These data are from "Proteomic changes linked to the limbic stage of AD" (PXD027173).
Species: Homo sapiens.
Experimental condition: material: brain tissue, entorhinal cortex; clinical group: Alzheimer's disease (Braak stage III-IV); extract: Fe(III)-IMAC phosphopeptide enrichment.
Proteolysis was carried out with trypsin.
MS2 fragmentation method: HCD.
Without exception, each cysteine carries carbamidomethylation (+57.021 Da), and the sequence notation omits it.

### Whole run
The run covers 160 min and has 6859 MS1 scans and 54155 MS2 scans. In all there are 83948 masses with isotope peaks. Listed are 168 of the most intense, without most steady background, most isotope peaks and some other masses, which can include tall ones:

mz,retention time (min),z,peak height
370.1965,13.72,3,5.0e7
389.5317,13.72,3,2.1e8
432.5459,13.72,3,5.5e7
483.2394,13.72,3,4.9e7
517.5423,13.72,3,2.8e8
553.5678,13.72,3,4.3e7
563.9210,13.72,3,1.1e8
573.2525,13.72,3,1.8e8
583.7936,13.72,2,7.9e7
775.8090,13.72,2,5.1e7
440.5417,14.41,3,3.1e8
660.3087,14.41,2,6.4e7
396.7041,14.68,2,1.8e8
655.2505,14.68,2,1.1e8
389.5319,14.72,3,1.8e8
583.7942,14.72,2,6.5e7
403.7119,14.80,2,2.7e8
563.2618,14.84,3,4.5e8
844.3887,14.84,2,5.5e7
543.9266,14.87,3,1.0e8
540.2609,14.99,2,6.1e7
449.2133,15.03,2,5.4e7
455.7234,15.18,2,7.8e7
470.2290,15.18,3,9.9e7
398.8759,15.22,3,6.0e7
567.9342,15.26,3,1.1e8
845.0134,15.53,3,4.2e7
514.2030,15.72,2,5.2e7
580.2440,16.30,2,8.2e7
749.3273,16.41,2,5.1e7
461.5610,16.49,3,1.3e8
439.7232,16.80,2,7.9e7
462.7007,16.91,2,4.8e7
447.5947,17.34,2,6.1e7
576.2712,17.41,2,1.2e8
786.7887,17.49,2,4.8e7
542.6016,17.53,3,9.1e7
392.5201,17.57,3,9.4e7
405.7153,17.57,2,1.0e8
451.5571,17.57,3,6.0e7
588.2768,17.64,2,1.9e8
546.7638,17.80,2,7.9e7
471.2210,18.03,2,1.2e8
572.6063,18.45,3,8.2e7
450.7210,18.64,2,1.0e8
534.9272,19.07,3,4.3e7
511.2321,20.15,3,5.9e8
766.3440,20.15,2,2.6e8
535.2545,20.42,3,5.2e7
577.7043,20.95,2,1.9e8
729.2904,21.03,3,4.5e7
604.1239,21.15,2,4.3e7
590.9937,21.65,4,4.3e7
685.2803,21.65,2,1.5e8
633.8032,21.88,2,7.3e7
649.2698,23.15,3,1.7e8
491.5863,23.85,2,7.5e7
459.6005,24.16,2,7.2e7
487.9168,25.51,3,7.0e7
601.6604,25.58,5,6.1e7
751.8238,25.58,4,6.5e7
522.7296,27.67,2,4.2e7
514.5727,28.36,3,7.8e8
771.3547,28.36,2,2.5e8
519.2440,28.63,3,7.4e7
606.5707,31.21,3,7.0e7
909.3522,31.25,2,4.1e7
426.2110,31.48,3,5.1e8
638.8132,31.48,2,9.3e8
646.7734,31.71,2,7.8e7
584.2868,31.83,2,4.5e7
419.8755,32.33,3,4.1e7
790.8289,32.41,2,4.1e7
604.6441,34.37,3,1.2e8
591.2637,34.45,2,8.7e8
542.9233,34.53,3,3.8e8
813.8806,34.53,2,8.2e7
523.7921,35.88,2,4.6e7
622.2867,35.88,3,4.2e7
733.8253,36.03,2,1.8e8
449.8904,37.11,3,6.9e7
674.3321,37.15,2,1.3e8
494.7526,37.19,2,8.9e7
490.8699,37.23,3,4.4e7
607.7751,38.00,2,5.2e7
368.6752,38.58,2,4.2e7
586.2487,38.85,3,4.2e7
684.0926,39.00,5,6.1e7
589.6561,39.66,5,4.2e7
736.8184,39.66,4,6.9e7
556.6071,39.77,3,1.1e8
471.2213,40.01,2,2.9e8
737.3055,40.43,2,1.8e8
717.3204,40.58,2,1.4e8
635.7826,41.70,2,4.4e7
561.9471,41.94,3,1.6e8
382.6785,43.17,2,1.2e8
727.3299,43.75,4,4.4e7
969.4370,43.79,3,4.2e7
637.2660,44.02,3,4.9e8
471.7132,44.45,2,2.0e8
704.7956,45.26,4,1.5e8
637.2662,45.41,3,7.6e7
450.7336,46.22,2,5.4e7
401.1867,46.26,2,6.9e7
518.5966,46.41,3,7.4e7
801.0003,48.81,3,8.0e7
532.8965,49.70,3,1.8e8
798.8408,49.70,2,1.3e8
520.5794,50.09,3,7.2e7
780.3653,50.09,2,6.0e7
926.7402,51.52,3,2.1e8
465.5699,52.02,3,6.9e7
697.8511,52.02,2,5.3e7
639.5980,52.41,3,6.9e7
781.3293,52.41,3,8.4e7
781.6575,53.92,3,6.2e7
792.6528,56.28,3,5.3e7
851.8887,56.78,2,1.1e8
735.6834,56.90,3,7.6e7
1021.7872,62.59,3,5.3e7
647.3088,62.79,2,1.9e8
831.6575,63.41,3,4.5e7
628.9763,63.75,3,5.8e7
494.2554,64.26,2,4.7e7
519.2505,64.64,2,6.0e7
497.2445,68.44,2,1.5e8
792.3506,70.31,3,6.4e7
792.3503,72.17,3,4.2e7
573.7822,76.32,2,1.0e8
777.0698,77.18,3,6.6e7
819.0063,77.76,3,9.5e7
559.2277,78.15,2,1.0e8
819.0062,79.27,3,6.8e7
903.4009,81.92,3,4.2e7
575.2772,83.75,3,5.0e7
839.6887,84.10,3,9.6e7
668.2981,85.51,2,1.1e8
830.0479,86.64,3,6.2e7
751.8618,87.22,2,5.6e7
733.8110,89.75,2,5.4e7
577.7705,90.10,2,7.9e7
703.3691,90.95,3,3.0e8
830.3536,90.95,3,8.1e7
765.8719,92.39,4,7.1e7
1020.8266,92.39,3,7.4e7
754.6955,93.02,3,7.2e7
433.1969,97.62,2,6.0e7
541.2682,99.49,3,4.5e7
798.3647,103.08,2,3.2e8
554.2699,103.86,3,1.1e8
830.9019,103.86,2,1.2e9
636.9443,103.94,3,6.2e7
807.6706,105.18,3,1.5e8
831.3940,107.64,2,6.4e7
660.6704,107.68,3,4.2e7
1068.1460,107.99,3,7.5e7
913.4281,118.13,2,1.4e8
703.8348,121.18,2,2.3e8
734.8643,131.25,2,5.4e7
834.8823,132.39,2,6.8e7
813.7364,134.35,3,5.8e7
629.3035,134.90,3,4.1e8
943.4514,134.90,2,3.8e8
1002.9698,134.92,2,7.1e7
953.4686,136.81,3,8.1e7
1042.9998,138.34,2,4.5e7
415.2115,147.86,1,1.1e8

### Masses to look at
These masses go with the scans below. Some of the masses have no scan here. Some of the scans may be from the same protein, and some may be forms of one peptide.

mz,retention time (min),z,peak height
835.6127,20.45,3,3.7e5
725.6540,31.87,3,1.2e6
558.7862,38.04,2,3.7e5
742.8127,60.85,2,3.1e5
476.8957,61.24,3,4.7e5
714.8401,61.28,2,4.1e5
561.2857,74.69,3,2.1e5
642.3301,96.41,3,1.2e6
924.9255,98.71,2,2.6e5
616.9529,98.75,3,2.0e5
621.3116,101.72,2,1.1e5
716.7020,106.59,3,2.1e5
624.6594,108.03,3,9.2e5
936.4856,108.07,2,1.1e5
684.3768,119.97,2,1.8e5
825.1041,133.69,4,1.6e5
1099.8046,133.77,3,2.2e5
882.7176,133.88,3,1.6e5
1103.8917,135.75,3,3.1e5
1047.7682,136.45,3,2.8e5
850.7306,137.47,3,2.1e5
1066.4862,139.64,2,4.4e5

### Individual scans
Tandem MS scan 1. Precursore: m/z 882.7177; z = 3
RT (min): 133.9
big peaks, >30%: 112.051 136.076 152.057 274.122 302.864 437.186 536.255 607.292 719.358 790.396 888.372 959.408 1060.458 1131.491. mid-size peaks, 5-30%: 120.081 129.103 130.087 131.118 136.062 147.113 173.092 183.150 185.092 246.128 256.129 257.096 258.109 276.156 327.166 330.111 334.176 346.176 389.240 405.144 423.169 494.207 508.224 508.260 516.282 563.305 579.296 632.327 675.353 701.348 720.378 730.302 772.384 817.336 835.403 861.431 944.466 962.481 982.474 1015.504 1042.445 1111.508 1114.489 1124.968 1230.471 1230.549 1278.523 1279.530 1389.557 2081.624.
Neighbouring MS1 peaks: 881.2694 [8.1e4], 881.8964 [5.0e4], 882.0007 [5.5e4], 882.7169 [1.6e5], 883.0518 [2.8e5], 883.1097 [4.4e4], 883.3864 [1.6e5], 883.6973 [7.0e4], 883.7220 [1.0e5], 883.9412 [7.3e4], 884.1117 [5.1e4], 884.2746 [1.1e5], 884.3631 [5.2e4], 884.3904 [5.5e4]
Candidate: LCYVALDFEQEM(+15.99)ATAASS(+79.97)SSLEK
Assignment confidence: probable, 90%
Peak annotations:
y1+	147.11
y2+	276.16
y3+	389.24
y5+	563.31
y6+	730.30
y7+	817.34
y8+	888.37
y9+	959.41
y10+	1060.46
y11+	1131.49
y12+	1278.52
b2+	274.12
b3+	437.19
b4+	536.26
b5+	607.29
b6+	720.38
b7+	835.40
b8+	982.47
b9+	1111.51
y1-H2O+	129.10
y1-NH3+	130.09
y6-H3PO4+	632.33
y7-H3PO4+	719.36
y8-H3PO4+	790.40
y9-H3PO4+	861.43
y10-H3PO4+	962.48
y10-H2O+	1042.45
y13-H2O+	1389.56
a2+	246.13
a4+	508.26
a5+	579.30
AT internal	173.09
EQ internal	258.11
YVA internal	334.18
QEM(+15.99) internal	405.14
CYV internal	423.17
CYVA internal	494.21
immonium F	120.08
immonium Y	136.08
y12+ isotope	1279.53

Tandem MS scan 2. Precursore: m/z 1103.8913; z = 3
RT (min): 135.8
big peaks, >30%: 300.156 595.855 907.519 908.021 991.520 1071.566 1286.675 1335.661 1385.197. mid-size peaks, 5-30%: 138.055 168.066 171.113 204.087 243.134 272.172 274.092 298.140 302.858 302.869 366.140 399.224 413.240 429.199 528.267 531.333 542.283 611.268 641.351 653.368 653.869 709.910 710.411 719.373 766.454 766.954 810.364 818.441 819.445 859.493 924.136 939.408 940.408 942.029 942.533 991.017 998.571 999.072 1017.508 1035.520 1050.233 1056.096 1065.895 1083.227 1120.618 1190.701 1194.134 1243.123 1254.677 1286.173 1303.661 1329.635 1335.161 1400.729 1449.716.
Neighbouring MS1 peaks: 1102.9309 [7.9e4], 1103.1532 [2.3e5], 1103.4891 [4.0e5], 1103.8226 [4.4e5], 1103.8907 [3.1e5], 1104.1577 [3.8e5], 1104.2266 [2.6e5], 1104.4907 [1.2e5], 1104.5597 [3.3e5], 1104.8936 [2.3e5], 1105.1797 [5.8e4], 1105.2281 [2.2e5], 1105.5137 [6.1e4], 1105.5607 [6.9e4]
Candidate: IGELEVGQM(+15.99)ENIS(+79.97)PGQIIDEPIRPVNIPR
Assignment confidence: secure, 99%
Peak annotations:
y2+	272.17
y9++	531.33
y10+	1190.70
y10++	595.86
y11++	653.37
y12++	709.91
y13++	766.45
y16++	907.52
y17++	991.02
y23++	1335.16
b2+	171.11
b3+	300.16
b4+	413.24
b5+	542.28
b6+	641.35
b12+	1329.64
y17-H3PO4++	942.03
y18-H3PO4++	998.57
y23-H3PO4++	1286.17
LEVG internal	399.22
GELE internal	429.20
y11++ isotope	653.87
y13++ isotope	766.95
y16++ isotope	908.02
y17++ isotope	991.52

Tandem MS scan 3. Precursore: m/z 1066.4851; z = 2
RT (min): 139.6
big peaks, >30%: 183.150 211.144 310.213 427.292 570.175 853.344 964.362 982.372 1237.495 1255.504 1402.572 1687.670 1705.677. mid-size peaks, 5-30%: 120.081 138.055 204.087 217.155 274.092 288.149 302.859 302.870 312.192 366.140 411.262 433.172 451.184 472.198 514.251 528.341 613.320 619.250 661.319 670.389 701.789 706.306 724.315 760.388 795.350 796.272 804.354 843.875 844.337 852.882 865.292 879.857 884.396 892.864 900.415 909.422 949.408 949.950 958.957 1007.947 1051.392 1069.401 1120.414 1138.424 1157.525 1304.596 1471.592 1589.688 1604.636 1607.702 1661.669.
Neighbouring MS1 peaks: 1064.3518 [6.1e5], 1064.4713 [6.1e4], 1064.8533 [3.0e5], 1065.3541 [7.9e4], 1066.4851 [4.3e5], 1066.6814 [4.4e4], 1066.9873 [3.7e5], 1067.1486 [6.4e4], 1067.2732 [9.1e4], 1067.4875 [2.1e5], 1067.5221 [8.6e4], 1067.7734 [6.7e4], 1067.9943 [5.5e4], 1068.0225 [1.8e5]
Candidate: RMS(+79.97)DPESVSSVFSDTPIVV
Assignment confidence: secure, 99%
Peak annotations:
y2+	217.16
y4+	427.29
y5+	528.34
b2+	288.15
b4+	570.18
b6+	796.27
b8+	982.37
b9+	1069.40
b11+	1255.50
b12+	1402.57
b12++	701.79
b14+	1604.64
b15+	1705.68
b15++	853.34
b18++	1007.95
b4-H3PO4+	472.20
b7-H2O+	865.29
b8-H3PO4+	884.40
b8-H2O+	964.36
b9-H2O+	1051.39
b10-H2O+	1138.42
b11-H3PO4+	1157.53
b11-H2O+	1237.50
b11-H2O++	619.25
b12-H3PO4+	1304.60
b13-H2O+	1471.59
b15-H3PO4+	1607.70
b15-H2O+	1687.67
b15-H3PO4++	804.35
b15-H2O++	844.34
b16-H3PO4++	852.88
b16-H2O++	892.86
b17-H3PO4++	909.42
b17-H2O++	949.41
b18-H3PO4++	958.96
PI-CO internal	183.15
PI internal	211.14
PIV internal	310.21
TPI internal	312.19
TPIV internal	411.26
FSDT internal	451.18
immonium F	120.08

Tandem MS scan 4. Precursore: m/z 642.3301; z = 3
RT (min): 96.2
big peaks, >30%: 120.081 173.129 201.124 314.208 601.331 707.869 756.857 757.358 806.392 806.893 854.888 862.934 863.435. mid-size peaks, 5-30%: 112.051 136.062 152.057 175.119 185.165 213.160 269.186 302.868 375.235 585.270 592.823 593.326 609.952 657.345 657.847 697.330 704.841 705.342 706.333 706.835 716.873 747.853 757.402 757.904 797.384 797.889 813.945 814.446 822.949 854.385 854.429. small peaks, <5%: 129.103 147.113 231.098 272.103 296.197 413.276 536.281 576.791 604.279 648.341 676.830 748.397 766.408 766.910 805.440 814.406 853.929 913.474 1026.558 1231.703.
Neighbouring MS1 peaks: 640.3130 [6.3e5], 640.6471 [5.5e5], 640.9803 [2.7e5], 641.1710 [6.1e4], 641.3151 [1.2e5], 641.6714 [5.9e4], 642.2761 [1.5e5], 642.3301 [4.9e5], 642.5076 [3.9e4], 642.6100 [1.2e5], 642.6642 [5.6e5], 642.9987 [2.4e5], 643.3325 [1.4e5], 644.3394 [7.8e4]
Candidate: SLLVTELGSSRT(+79.97)PETVR
Assignment confidence: uncertain, 60%
Could also be: SLLVTELGS(+79.97)SRTPETVR (outside chance, 20%); SLLVTELGSS(+79.97)RTPETVR (outside chance, 20%)
Peak annotations (best match):
y1+	175.12
y3+	375.24
y5+	601.33
y10++	585.27
y12++	706.33
y13++	756.86
y14++	806.39
y15++	862.93
b2+	201.12
b3+	314.21
b4+	413.28
y10-H3PO4++	536.28
y11-H3PO4++	592.82
y12-H3PO4++	657.35
y12-H2O++	697.33
y13-H3PO4++	707.87
y13-H2O++	747.85
y14-H3PO4++	757.40
y14-H2O++	797.38
y15-H3PO4++	813.95
y15-H2O++	853.93
b3-H2O+	296.20
a2+	173.13
LV-CO internal	185.17
LV internal	213.16
TE internal	231.10
y11-H3PO4++ isotope	593.33
y12-H3PO4++ isotope	657.85
y12++ isotope	706.84
y13++ isotope	757.36
y14-H3PO4++ isotope	757.90
y14-H2O++ isotope	797.89
y14++ isotope	806.89
y15-H3PO4++ isotope	814.45
y15++ isotope	863.44

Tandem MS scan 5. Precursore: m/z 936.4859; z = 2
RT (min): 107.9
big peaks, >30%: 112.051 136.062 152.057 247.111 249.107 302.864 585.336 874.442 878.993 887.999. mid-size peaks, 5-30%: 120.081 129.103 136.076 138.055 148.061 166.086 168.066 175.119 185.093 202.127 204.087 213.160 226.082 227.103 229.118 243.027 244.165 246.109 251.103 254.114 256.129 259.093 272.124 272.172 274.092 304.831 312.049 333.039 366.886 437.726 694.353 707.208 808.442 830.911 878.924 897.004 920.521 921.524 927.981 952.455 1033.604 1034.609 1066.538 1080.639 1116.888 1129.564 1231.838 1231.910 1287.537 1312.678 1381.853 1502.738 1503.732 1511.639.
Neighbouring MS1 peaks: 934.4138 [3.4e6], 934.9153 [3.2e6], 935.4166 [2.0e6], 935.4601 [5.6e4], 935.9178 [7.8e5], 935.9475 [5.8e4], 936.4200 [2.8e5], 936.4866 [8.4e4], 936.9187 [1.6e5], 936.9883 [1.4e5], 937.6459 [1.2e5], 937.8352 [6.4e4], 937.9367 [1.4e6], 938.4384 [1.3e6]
Candidate: LVSQEHLLLSS(+79.97)PEALR
Assignment confidence: favoured, 70%
Could also be: LVSQEHLLLS(+79.97)SPEALR (outside chance, 20%)
Peak annotations (best match):
y1+	175.12
y5+	585.34
y8+	952.46
b2+	213.16
b6+	694.35
b8+	920.52
b9+	1033.60
y10-H3PO4+	1080.64
p-NH3++	927.98

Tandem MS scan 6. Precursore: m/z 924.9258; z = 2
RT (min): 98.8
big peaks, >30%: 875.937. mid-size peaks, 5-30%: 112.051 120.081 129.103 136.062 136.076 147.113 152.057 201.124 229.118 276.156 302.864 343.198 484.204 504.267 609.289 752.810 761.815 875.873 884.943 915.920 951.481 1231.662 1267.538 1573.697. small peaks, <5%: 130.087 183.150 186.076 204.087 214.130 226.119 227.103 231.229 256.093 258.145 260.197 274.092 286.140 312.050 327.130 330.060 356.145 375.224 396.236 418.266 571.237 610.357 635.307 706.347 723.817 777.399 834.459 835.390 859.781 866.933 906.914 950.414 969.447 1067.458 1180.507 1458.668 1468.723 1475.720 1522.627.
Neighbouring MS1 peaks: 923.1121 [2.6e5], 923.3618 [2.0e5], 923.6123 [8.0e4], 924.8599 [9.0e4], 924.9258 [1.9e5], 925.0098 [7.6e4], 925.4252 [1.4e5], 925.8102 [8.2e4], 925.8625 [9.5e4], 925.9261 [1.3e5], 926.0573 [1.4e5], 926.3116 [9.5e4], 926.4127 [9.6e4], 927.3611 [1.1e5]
Candidate: RGS(+79.97)ISSMSSVSSVLDEK
Assignment confidence: uncertain, 60%
Could also be: RGSISSMS(+79.97)SVSSVLDEK (outside chance, 10%); RGSISSMSS(+79.97)VSSVLDEK (outside chance, 10%); RGSISS(+79.97)MSSVSSVLDEK (outside chance, 5%)
Peak annotations (best match):
y1+	147.11
y2+	276.16
y4+	504.27
y7+	777.40
y14+	1468.72
b2+	214.13
b14+	1458.67
b15+	1573.70
y1-H2O+	129.10
y1-NH3+	130.09
y2-H2O+	258.15
b4-H3PO4+	396.24
b11-H2O++	571.24
b15-H3PO4+	1475.72
p-H3PO4++	875.94
p-H2O++	915.92

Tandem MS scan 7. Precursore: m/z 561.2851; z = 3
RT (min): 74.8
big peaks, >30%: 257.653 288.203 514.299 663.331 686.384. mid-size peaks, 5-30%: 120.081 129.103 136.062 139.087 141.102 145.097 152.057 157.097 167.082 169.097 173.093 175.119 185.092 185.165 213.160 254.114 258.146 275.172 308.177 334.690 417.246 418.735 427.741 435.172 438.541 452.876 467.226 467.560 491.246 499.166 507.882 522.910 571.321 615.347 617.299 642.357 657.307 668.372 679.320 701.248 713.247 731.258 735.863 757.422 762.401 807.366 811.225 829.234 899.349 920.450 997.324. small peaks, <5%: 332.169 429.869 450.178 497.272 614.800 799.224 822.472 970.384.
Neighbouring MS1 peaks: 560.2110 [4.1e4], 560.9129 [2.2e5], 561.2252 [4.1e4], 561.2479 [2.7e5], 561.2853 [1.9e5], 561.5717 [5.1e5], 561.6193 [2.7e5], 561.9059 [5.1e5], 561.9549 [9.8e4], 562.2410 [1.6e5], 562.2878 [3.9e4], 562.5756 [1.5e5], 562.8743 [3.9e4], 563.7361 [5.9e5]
Candidate: LKSS(+79.97)PVDLVTATDQK
Assignment confidence: favoured, 65%
Could also be: LKS(+79.97)SPVDLVTATDQK (outside chance, 15%); anything else (outside chance, 20%)
Peak annotations (best match):
y2+	275.17
y4+	491.25
y6+	663.33
y6++	332.17
y7+	762.40
b7+	807.37
b8+	920.45
y1-H2O+	129.10
y2-NH3+	258.15
b8-H3PO4+	822.47

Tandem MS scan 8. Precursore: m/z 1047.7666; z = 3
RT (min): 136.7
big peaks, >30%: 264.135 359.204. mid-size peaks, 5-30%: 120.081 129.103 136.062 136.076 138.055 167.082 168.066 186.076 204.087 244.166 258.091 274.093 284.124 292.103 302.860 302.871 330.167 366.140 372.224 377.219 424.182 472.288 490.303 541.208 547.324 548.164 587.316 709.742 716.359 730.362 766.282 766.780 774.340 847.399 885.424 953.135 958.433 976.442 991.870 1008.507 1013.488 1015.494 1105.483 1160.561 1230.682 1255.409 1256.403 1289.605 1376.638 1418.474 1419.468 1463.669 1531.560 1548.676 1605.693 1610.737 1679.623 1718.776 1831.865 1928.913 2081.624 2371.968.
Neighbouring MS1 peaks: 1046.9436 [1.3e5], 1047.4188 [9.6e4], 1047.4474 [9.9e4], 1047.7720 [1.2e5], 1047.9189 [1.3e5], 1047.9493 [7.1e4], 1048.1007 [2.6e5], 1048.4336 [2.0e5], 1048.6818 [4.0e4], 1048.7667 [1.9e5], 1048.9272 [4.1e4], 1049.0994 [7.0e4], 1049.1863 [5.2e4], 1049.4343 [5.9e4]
Candidate: TDSTHS(+79.97)SNESEYIFSSEIAEMEDIPSR
Assignment confidence: outside chance, 20%
Could also be: TDS(+79.97)THSSNESEYIFSSEIAEMEDIPSR (outside chance, 20%); TDSTHSS(+79.97)NESEYIFSSEIAEMEDIPSR (outside chance, 15%); T(+79.97)DSTHSSNESEYIFSSEIAEMEDIPSR (outside chance, 15%); anything else (outside chance, 30%)
Peak annotations (best match):
y3+	359.20
y4+	472.29
y5+	587.32
y6+	716.36
y7+	847.40
y8+	976.44
y10+	1160.56
y11+	1289.61
y12+	1376.64
y13+	1463.67
y14+	1610.74
b11+	1255.41
b12+	1418.47
b12++	709.74
b13+	1531.56
b13++	766.28
y8-H2O+	958.43
SEI internal	330.17
immonium F	120.08
immonium Y	136.08
b13++ isotope	766.78
b11+ isotope	1256.40
b12+ isotope	1419.47

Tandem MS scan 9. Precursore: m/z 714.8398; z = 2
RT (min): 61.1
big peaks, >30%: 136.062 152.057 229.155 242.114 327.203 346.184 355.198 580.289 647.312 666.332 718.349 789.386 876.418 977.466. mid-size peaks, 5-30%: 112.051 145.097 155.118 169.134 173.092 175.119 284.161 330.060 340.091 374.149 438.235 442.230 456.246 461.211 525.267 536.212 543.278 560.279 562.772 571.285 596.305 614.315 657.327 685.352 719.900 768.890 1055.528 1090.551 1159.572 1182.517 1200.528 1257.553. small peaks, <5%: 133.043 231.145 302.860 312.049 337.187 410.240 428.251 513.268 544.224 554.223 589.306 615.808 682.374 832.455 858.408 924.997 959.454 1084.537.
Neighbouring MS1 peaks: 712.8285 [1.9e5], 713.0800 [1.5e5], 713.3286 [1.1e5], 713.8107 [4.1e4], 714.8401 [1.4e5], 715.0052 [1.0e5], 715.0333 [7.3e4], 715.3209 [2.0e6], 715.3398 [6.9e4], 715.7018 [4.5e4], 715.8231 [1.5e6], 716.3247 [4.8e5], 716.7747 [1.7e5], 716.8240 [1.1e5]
Candidate: no reliable match

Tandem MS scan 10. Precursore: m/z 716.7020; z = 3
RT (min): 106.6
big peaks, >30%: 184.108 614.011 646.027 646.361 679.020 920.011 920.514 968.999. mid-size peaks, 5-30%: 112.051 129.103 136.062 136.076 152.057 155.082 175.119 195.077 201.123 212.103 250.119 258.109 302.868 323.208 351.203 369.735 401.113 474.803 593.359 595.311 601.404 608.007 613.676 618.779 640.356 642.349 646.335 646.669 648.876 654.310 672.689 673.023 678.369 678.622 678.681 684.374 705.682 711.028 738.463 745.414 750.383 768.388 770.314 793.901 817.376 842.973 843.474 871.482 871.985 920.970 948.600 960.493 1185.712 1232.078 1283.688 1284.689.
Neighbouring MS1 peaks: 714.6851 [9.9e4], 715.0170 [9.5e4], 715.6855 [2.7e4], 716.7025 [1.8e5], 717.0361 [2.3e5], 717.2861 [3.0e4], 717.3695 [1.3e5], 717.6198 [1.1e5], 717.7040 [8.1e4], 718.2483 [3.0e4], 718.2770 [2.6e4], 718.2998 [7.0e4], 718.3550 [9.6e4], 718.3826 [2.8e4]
Candidate: NPPGPVSSEPAS(+79.97)PLHTIVIR
Assignment confidence: secure, 99%
Peak annotations:
y1+	175.12
y5+	601.40
y6+	738.46
y6++	369.74
y8+	948.60
y8++	474.80
y11+	1283.69
y11++	642.35
y13++	750.38
y14++	793.90
y18++	969.00
y18+++	646.34
b2+	212.10
y11-H3PO4+	1185.71
y11-H3PO4++	593.36
y16-H3PO4++	842.97
y17-H3PO4++	871.48
y18-H3PO4++	920.01
y18-NH3++	960.49
b2-NH3+	195.08
a2+	184.11
p-NH3+++	711.03
PGPV internal	351.20
y18+++ isotope	646.67
y16-H3PO4++ isotope	843.47
y17-H3PO4++ isotope	871.99
y18-H3PO4++ isotope	920.51
y11+ isotope	1284.69

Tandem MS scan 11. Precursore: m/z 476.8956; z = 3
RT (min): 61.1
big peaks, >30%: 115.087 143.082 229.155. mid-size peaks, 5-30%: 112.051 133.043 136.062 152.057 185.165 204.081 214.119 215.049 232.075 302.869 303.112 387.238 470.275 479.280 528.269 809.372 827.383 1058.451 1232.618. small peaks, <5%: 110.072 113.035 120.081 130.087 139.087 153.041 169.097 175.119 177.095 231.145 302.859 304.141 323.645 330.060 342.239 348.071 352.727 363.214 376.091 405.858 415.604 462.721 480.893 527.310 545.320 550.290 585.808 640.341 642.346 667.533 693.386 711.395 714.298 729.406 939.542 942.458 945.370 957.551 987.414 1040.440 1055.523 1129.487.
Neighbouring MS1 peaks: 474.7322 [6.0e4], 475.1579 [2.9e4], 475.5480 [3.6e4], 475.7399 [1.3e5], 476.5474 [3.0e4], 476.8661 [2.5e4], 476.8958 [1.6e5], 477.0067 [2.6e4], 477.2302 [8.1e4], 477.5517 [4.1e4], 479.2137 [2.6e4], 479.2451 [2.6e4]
Candidate: AAACPSS(+79.97)PHKIPL
Assignment confidence: secure, 98%
Peak annotations:
y2+	229.16
y3+	342.24
y6++	352.73
y9+	1055.52
y9++	528.27
y10+++	405.86
b2+	143.08
b3+	214.12
y7-H3PO4++	387.24
y9-H3PO4+	957.55
y9-H3PO4++	479.28
a2+	115.09
AC-CO internal	204.08
AC internal	232.08
AAC internal	303.11
PHK internal	363.21
PSS(+79.97)PHK internal	714.30
immonium H	110.07
immonium C(cam)	133.04

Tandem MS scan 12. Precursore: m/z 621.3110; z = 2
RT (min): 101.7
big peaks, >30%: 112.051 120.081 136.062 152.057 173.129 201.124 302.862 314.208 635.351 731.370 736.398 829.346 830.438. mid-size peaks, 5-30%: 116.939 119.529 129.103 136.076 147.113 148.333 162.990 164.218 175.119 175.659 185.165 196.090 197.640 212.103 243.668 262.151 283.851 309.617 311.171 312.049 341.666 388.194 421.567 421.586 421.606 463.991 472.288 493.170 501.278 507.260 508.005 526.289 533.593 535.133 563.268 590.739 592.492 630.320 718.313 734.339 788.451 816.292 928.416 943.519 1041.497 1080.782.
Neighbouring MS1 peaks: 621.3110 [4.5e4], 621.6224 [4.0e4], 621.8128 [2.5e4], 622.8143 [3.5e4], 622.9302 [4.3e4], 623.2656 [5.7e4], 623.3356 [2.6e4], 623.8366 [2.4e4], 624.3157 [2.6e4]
Candidate: SLLVTELGS(+79.97)SR
Assignment confidence: probable, 90%
Could also be: SLLVTELGSS(+79.97)R (outside chance, 5%)
Peak annotations (best match):
y1+	175.12
y2+	262.15
y7+	829.35
y8+	928.42
y9+	1041.50
b2+	201.12
b3+	314.21
y4-H3PO4+	388.19
y5-H3PO4+	501.28
y6-H3PO4+	630.32
y7-H3PO4+	731.37
y8-H3PO4+	830.44
y9-H3PO4+	943.52
a2+	173.13

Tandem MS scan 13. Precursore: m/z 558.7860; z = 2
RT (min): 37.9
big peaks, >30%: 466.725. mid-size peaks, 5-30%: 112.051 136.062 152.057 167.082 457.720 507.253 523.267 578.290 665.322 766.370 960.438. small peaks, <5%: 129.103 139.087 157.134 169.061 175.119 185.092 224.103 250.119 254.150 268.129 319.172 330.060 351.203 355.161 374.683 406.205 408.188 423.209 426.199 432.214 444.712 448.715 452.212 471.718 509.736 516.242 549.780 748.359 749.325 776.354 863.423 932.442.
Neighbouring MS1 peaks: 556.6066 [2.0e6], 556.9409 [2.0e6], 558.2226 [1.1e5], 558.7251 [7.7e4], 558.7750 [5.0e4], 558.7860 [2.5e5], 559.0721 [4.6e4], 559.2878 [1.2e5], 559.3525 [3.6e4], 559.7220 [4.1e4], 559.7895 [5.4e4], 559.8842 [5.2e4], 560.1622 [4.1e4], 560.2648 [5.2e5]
Candidate: AIS(-18.01)PTSATSSGR
Assignment confidence: probable, 90%
Peak annotations:
y1+	175.12
y3+	319.17
y4+	406.21
y5+	507.25
y6+	578.29
y7+	665.32
y8+	766.37
y9+	863.42
y9++	432.21
y10+	932.44
y10++	466.73
y11++	523.27
b3+	254.15
b4+	351.20
y8-H2O+	748.36
y8-H2O++	374.68
y9-H2O++	423.21
y10-H2O++	457.72
a2+	157.13
p-H2O++	549.78
S(-18.01)P-CO internal	139.09
S(-18.01)P internal	167.08
S(-18.01)PT-H2O internal	250.12
S(-18.01)PT internal	268.13
S(-18.01)PTS internal	355.16

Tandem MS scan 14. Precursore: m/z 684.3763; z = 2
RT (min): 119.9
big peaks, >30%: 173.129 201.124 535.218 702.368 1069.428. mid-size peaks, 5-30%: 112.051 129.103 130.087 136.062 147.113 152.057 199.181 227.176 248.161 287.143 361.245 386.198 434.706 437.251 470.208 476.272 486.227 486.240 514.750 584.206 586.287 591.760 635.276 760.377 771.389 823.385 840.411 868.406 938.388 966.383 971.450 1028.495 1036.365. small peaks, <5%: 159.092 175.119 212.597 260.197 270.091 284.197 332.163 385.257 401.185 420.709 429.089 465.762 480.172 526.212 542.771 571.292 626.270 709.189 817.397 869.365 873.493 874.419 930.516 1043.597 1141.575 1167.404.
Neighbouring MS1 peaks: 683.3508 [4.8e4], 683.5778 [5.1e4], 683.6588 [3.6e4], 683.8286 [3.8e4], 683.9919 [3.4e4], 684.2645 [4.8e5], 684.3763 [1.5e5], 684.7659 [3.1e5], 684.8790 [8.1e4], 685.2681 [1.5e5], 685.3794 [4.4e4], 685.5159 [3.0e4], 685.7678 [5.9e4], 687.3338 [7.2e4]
Candidate: LLLGPGGPPT(+79.97)PLR
Assignment confidence: probable, 90%
Peak annotations:
y1+	175.12
y3+	385.26
y6+	760.38
y7+	817.40
y8+	874.42
y9++	486.24
y10+	1028.50
y10++	514.75
y11+	1141.58
y11++	571.29
b2+	227.18
y9-H3PO4+	873.49
y9-H3PO4++	437.25
y10-H3PO4+	930.52
y10-H3PO4++	465.76
y11-H3PO4+	1043.60
a2+	199.18

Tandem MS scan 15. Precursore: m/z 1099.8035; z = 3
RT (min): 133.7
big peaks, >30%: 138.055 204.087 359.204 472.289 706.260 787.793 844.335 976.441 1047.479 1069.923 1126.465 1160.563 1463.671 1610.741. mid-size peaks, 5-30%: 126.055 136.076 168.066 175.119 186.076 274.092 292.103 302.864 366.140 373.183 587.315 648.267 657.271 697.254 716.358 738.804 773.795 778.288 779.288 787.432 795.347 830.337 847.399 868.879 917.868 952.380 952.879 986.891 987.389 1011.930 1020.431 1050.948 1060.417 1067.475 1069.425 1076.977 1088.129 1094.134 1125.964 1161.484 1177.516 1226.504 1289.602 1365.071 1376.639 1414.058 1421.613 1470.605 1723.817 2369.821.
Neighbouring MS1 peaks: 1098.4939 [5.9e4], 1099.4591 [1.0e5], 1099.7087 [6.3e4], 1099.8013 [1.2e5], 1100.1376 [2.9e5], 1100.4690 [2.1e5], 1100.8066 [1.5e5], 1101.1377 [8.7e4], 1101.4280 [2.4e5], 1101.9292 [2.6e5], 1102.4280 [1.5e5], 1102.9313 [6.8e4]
Candidate: RTDS(+79.97)THSSNESEYIFSSEIAEMEDIPSR
Assignment confidence: favoured, 65%
Could also be: RTDST(+79.97)HSSNESEYIFSSEIAEMEDIPSR (outside chance, 20%); anything else (outside chance, 15%)
Peak annotations (best match):
y1+	175.12
y3+	359.20
y4+	472.29
y5+	587.32
y6+	716.36
y7+	847.40
y8+	976.44
y9+	1047.48
y10+	1160.56
y11+	1289.60
y12+	1376.64
y13+	1463.67
y14+	1610.74
y15+	1723.82
b3+	373.18
b6+	778.29
b12++	706.26
b13++	787.79
b14++	844.34
b15++	917.87
b18++	1069.43
b19++	1125.96
b20++	1161.48
b12-H3PO4++	657.27
b12-H2O++	697.25
b13-H3PO4++	738.80
b14-H3PO4++	795.35
b15-H3PO4++	868.88
b16-H2O++	952.38
b16-NH3++	952.88
b18-H3PO4++	1020.43
b18-H2O++	1060.42
b19-H3PO4++	1076.98
p-NH3+++	1094.13
immonium Y	136.08
b18++ isotope	1069.92
b19++ isotope	1126.47

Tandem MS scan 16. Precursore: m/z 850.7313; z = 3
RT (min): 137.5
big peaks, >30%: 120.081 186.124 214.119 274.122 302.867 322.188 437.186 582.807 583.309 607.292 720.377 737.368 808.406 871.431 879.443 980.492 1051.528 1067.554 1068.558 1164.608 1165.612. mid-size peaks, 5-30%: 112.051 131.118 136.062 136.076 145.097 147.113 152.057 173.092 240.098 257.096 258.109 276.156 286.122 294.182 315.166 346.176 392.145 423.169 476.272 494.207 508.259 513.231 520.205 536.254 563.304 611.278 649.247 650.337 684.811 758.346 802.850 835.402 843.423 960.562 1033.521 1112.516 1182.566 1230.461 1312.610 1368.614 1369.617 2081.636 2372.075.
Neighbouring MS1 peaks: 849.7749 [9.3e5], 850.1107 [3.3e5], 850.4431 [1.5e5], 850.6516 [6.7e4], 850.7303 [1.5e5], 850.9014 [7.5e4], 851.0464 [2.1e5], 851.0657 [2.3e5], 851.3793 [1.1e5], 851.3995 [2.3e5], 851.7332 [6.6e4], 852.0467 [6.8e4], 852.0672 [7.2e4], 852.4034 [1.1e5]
Against scan 1, the neutral mass is about 95.96 Da lighter. Shared peaks include that scan's b3+, b4+, b5+, b6+, b7+, y1+, y2+ and y5+. Moved by the same mass: that scan's y12+ to 1182.57.
Candidate: LCYVALDFEQEMATAASSSSLEK
Assignment confidence: secure, 99%
Peak annotations:
y1+	147.11
y2+	276.16
y4+	476.27
y5+	563.30
y6+	650.34
y7+	737.37
y8+	808.41
y9+	879.44
y10+	980.49
y11+	1051.53
y12+	1182.57
b2+	274.12
b3+	437.19
b4+	536.25
b5+	607.29
b6+	720.38
b7+	835.40
b11+	1368.61
y11-H2O+	1033.52
a4+	508.26
AT-CO internal	145.10
AT internal	173.09
EQ-H2O internal	240.10
EQ internal	258.11
ATAA internal	315.17
DFE internal	392.15
CYV internal	423.17
CYVA internal	494.21
DFEQ internal	520.21
immonium F	120.08
immonium Y	136.08
b11+ isotope	1369.62

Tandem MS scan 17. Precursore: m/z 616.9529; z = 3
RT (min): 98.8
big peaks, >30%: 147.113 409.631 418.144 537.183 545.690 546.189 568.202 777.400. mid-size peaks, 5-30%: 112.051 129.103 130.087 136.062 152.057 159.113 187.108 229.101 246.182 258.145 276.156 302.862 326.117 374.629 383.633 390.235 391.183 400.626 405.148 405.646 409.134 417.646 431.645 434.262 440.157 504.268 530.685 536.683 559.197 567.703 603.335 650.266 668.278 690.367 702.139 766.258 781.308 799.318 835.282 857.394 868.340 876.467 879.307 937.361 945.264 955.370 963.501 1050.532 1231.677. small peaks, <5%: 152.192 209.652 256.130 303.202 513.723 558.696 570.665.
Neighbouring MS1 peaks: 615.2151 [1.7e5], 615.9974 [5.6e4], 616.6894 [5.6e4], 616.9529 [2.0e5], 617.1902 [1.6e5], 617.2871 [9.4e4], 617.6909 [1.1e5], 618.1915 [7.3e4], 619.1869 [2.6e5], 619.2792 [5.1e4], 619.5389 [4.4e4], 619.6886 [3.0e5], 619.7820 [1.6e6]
Candidate: RGS(+79.97)ISSMSSVSSVLDEK
Assignment confidence: uncertain, 55%
Could also be: RGSIS(+79.97)SMSSVSSVLDEK (outside chance, 35%); RGSISS(+79.97)MSSVSSVLDEK (outside chance, 5%)
Peak annotations (best match):
y1+	147.11
y2+	276.16
y3+	391.18
y4+	504.27
y5+	603.34
y6+	690.37
y7+	777.40
y8+	876.47
y9+	963.50
y10+	1050.53
b6+	668.28
b7+	799.32
y1-H2O+	129.10
y1-NH3+	130.09
y2-H2O+	258.15
b6-H2O+	650.27
b7-H2O+	781.31
b8-H2O+	868.34
b9-H2O+	955.37

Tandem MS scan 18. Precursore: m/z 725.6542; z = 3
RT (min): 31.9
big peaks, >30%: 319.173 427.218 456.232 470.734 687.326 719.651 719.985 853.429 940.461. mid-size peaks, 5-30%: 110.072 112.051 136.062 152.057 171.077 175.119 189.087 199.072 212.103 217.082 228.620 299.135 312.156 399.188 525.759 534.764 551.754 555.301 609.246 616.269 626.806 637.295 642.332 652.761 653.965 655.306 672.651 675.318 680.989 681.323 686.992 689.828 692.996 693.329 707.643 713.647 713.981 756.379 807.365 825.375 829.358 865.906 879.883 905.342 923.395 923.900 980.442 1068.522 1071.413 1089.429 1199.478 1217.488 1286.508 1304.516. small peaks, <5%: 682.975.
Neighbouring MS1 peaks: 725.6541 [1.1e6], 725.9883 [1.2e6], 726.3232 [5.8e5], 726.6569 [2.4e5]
Candidate: ESLSTHTS(+79.97)PSQSPNSVHGSR
Assignment confidence: favoured, 80%
Could also be: ESLSTHT(+79.97)SPSQSPNSVHGSR (outside chance, 20%)
Peak annotations (best match):
y1+	175.12
y3+	319.17
y4+	456.23
y4++	228.62
y5+	555.30
y6+	642.33
y7+	756.38
y8+	853.43
y8++	427.22
y9+	940.46
y9++	470.73
y10+	1068.52
y10++	534.76
y12++	626.81
y15++	829.36
y16++	879.88
y17++	923.40
b2+	217.08
b6+	655.31
y10-H2O++	525.76
b2-H2O+	199.07
b3-H2O+	312.16
b4-H2O+	399.19
b6-H2O+	637.30
b8-H3PO4+	825.38
b8-H2O+	905.34
b10-H2O+	1089.43
b11-H2O+	1217.49
b11-H2O++	609.25
b12-H2O+	1304.52
b12-H2O++	652.76
a2+	189.09
p-H3PO4+++	693.00
p-H2O+++	719.65
p-NH3+++	719.99
PN internal	212.10
SPN internal	299.14
immonium H	110.07
p-H3PO4+++ isotope	693.33
y17++ isotope	923.90

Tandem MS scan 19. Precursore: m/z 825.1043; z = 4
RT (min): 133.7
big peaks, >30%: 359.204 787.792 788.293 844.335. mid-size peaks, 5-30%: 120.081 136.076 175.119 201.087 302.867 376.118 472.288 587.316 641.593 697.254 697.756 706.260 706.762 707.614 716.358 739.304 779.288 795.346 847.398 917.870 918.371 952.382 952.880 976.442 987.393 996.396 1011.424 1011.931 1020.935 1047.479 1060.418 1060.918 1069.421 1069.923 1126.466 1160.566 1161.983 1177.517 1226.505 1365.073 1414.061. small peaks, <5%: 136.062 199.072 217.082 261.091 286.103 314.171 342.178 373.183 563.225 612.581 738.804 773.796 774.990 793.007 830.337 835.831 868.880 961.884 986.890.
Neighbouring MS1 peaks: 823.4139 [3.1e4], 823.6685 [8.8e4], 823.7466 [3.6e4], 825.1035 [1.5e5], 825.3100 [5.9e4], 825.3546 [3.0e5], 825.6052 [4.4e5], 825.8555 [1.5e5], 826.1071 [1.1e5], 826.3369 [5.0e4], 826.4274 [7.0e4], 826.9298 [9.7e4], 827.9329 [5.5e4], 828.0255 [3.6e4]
Candidate: RTDS(+79.97)THSSNESEYIFSSEIAEMEDIPSR
Assignment confidence: outside chance, 25%
Could also be: RTDSTHSSNES(+79.97)EYIFSSEIAEMEDIPSR (outside chance, 20%); RTDSTHSS(+79.97)NESEYIFSSEIAEMEDIPSR (outside chance, 20%); RTDSTHS(+79.97)SNESEYIFSSEIAEMEDIPSR (outside chance, 20%); anything else (outside chance, 15%)
Peak annotations (best match):
y1+	175.12
y3+	359.20
y4+	472.29
y5+	587.32
y6+	716.36
y7+	847.40
y8+	976.44
y9+	1047.48
y10+	1160.57
b3+	373.18
b12++	706.26
b13++	787.79
b14++	844.34
b14+++	563.23
b15++	917.87
b18++	1069.42
y3-NH3+	342.18
b12-H2O++	697.25
b13-H3PO4++	738.80
b14-H3PO4++	795.35
b15-H3PO4++	868.88
b16-H2O++	952.38
b16-NH3++	952.88
b17-NH3++	996.40
b18-H2O++	1060.42
b18-NH3++	1060.92
TD-H2O internal	199.07
AE internal	201.09
TD internal	217.08
EM internal	261.09
EIA internal	314.17
MED internal	376.12
immonium F	120.08
immonium Y	136.08
b12-H2O++ isotope	697.76
b12++ isotope	706.76
b13-H3PO4++ isotope	739.30
b13++ isotope	788.29
b18++ isotope	1069.92

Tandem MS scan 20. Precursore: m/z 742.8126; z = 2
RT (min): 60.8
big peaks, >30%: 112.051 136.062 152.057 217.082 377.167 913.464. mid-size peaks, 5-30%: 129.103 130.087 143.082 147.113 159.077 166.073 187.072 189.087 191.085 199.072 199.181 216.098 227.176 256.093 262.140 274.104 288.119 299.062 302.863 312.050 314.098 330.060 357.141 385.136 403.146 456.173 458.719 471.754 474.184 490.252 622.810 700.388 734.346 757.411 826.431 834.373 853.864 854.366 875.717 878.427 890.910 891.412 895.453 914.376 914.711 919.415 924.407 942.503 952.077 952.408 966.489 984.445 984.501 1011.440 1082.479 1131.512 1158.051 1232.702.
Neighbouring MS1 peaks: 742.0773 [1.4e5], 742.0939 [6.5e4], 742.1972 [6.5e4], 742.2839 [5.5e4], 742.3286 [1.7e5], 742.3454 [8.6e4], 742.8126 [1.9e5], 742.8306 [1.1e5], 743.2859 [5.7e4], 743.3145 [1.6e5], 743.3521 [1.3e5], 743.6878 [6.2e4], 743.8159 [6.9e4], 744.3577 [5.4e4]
Candidate: ADSEASS(+79.97)GPLLDDK
Assignment confidence: secure, 99%
Peak annotations:
y1+	147.11
y2+	262.14
y3+	377.17
y4+	490.25
y6+	700.39
y7+	757.41
y8+	924.41
y9+	1011.44
y10+	1082.48
b2+	187.07
b3+	274.10
b4+	403.15
b5+	474.18
y1-H2O+	129.10
y1-NH3+	130.09
y8-H3PO4+	826.43
y9-H3PO4+	913.46
y10-H3PO4+	984.50
b3-H2O+	256.09
b4-H2O+	385.14
b5-H2O+	456.17
a2+	159.08
SEA internal	288.12

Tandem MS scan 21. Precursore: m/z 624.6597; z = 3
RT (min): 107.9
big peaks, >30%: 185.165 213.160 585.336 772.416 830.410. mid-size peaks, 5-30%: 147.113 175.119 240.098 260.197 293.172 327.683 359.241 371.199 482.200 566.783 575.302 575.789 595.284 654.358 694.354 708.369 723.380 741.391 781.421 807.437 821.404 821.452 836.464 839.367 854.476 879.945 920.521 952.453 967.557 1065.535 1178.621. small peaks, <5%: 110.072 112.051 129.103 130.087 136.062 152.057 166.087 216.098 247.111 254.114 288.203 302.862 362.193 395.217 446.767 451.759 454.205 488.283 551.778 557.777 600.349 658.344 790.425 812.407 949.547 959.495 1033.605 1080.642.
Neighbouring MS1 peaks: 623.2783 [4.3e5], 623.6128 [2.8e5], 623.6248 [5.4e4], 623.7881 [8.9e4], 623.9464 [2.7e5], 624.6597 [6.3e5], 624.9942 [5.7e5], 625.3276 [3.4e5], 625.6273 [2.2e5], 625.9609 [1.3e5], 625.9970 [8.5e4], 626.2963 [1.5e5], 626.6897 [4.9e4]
Candidate: LVSQEHLLLSS(+79.97)PEALR
Assignment confidence: secure, 98%
Peak annotations:
y1+	175.12
y2+	288.20
y3+	359.24
y4+	488.28
y5+	585.34
y5++	293.17
y7+	839.37
y8+	952.45
y9+	1065.54
y10+	1178.62
y11++	658.34
y14++	830.41
y15++	879.95
b2+	213.16
b6+	694.35
b7+	807.44
b8+	920.52
b9+	1033.61
y6-H3PO4+	654.36
y6-H3PO4++	327.68
y7-H3PO4+	741.39
y7-H3PO4++	371.20
y8-H3PO4+	854.48
y9-H3PO4+	967.56
y10-H3PO4+	1080.64
y14-H3PO4++	781.42
y14-H2O++	821.40
b7-H2O++	395.22
b8-H2O++	451.76
a2+	185.17
SQ internal	216.10
SQEH internal	482.20
immonium H	110.07

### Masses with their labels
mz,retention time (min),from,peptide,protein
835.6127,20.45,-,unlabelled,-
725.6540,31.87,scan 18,ESLSTHTS(+79.97)PSQSPNSVHGSR (site uncertain),RBSN
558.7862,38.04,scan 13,AIS(-18.01)PTSATSSGR,MYO5A
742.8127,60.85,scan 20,ADSEASS(+79.97)GPLLDDK,SRGAP3
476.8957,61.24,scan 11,AAACPSS(+79.97)PHKIPL,SRGAP3
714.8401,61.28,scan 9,unlabelled,-
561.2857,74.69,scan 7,LKSS(+79.97)PVDLVTATDQK (uncertain),"IMPA1, if the peptide is right"
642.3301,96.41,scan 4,SLLVTELGSSRT(+79.97)PETVR (site uncertain),IMPA1
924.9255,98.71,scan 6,RGS(+79.97)ISSMSSVSSVLDEK (site uncertain),RBSN
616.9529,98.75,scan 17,RGS(+79.97)ISSMSSVSSVLDEK (site uncertain),RBSN
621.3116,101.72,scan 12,SLLVTELGS(+79.97)SR (site uncertain),IMPA1
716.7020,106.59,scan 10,NPPGPVSSEPAS(+79.97)PLHTIVIR,SRGAP3
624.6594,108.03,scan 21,LVSQEHLLLSS(+79.97)PEALR,SHISA7
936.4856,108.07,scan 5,LVSQEHLLLSS(+79.97)PEALR (site uncertain),SHISA7
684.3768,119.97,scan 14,LLLGPGGPPT(+79.97)PLR,SHISA7
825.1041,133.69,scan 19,RTDS(+79.97)THSSNESEYIFSSEIAEMEDIPSR (site uncertain),MYO5A
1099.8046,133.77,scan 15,RTDS(+79.97)THSSNESEYIFSSEIAEMEDIPSR (site uncertain),MYO5A
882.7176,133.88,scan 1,LCYVALDFEQEM(+15.99)ATAASS(+79.97)SSLEK,ACTB (or a close relative)
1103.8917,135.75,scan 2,IGELEVGQM(+15.99)ENIS(+79.97)PGQIIDEPIRPVNIPR,MYO5A
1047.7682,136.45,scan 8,TDSTHS(+79.97)SNESEYIFSSEIAEMEDIPSR (only a guess),"MYO5A, if the peptide is right"
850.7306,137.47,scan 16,LCYVALDFEQEMATAASSSSLEK,ACTB (or a close relative)
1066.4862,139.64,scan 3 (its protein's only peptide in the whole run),RMS(+79.97)DPESVSSVFSDTPIVV,AMIGO1 (rests on one peptide)

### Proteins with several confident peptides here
- Scans 2, 13, 15 and 19: 3 peptides of Unconventional myosin-Va (MYO5A, Q9Y4I1). These scans cover residues 598-609, 1112-1139 and 1440-1468 of its 1855 residues. Scan 8 may belong here too.
- Scans 4 and 12: 2 peptides of Inositol monophosphatase 1 (IMPA1, P29218). These scans cover residues 157-173 of its 277 residues. Scan 7 may belong here too.
- Scans 5, 14 and 21: 2 peptides of Protein shisa-7 (SHISA7, A6NL88). These scans cover residues 407-422 and 454-466 of its 538 residues.
- Scans 6, 17 and 18: 2 peptides of Rabenosyn-5 (RBSN, Q9H1K0). These scans cover residues 208-244 of its 784 residues.
- Scans 10, 11 and 20: 3 peptides of SLIT-ROBO Rho GTPase-activating protein 3 (SRGAP3, O43295). These scans cover residues 815-828, 889-901 and 1000-1019 of its 1099 residues.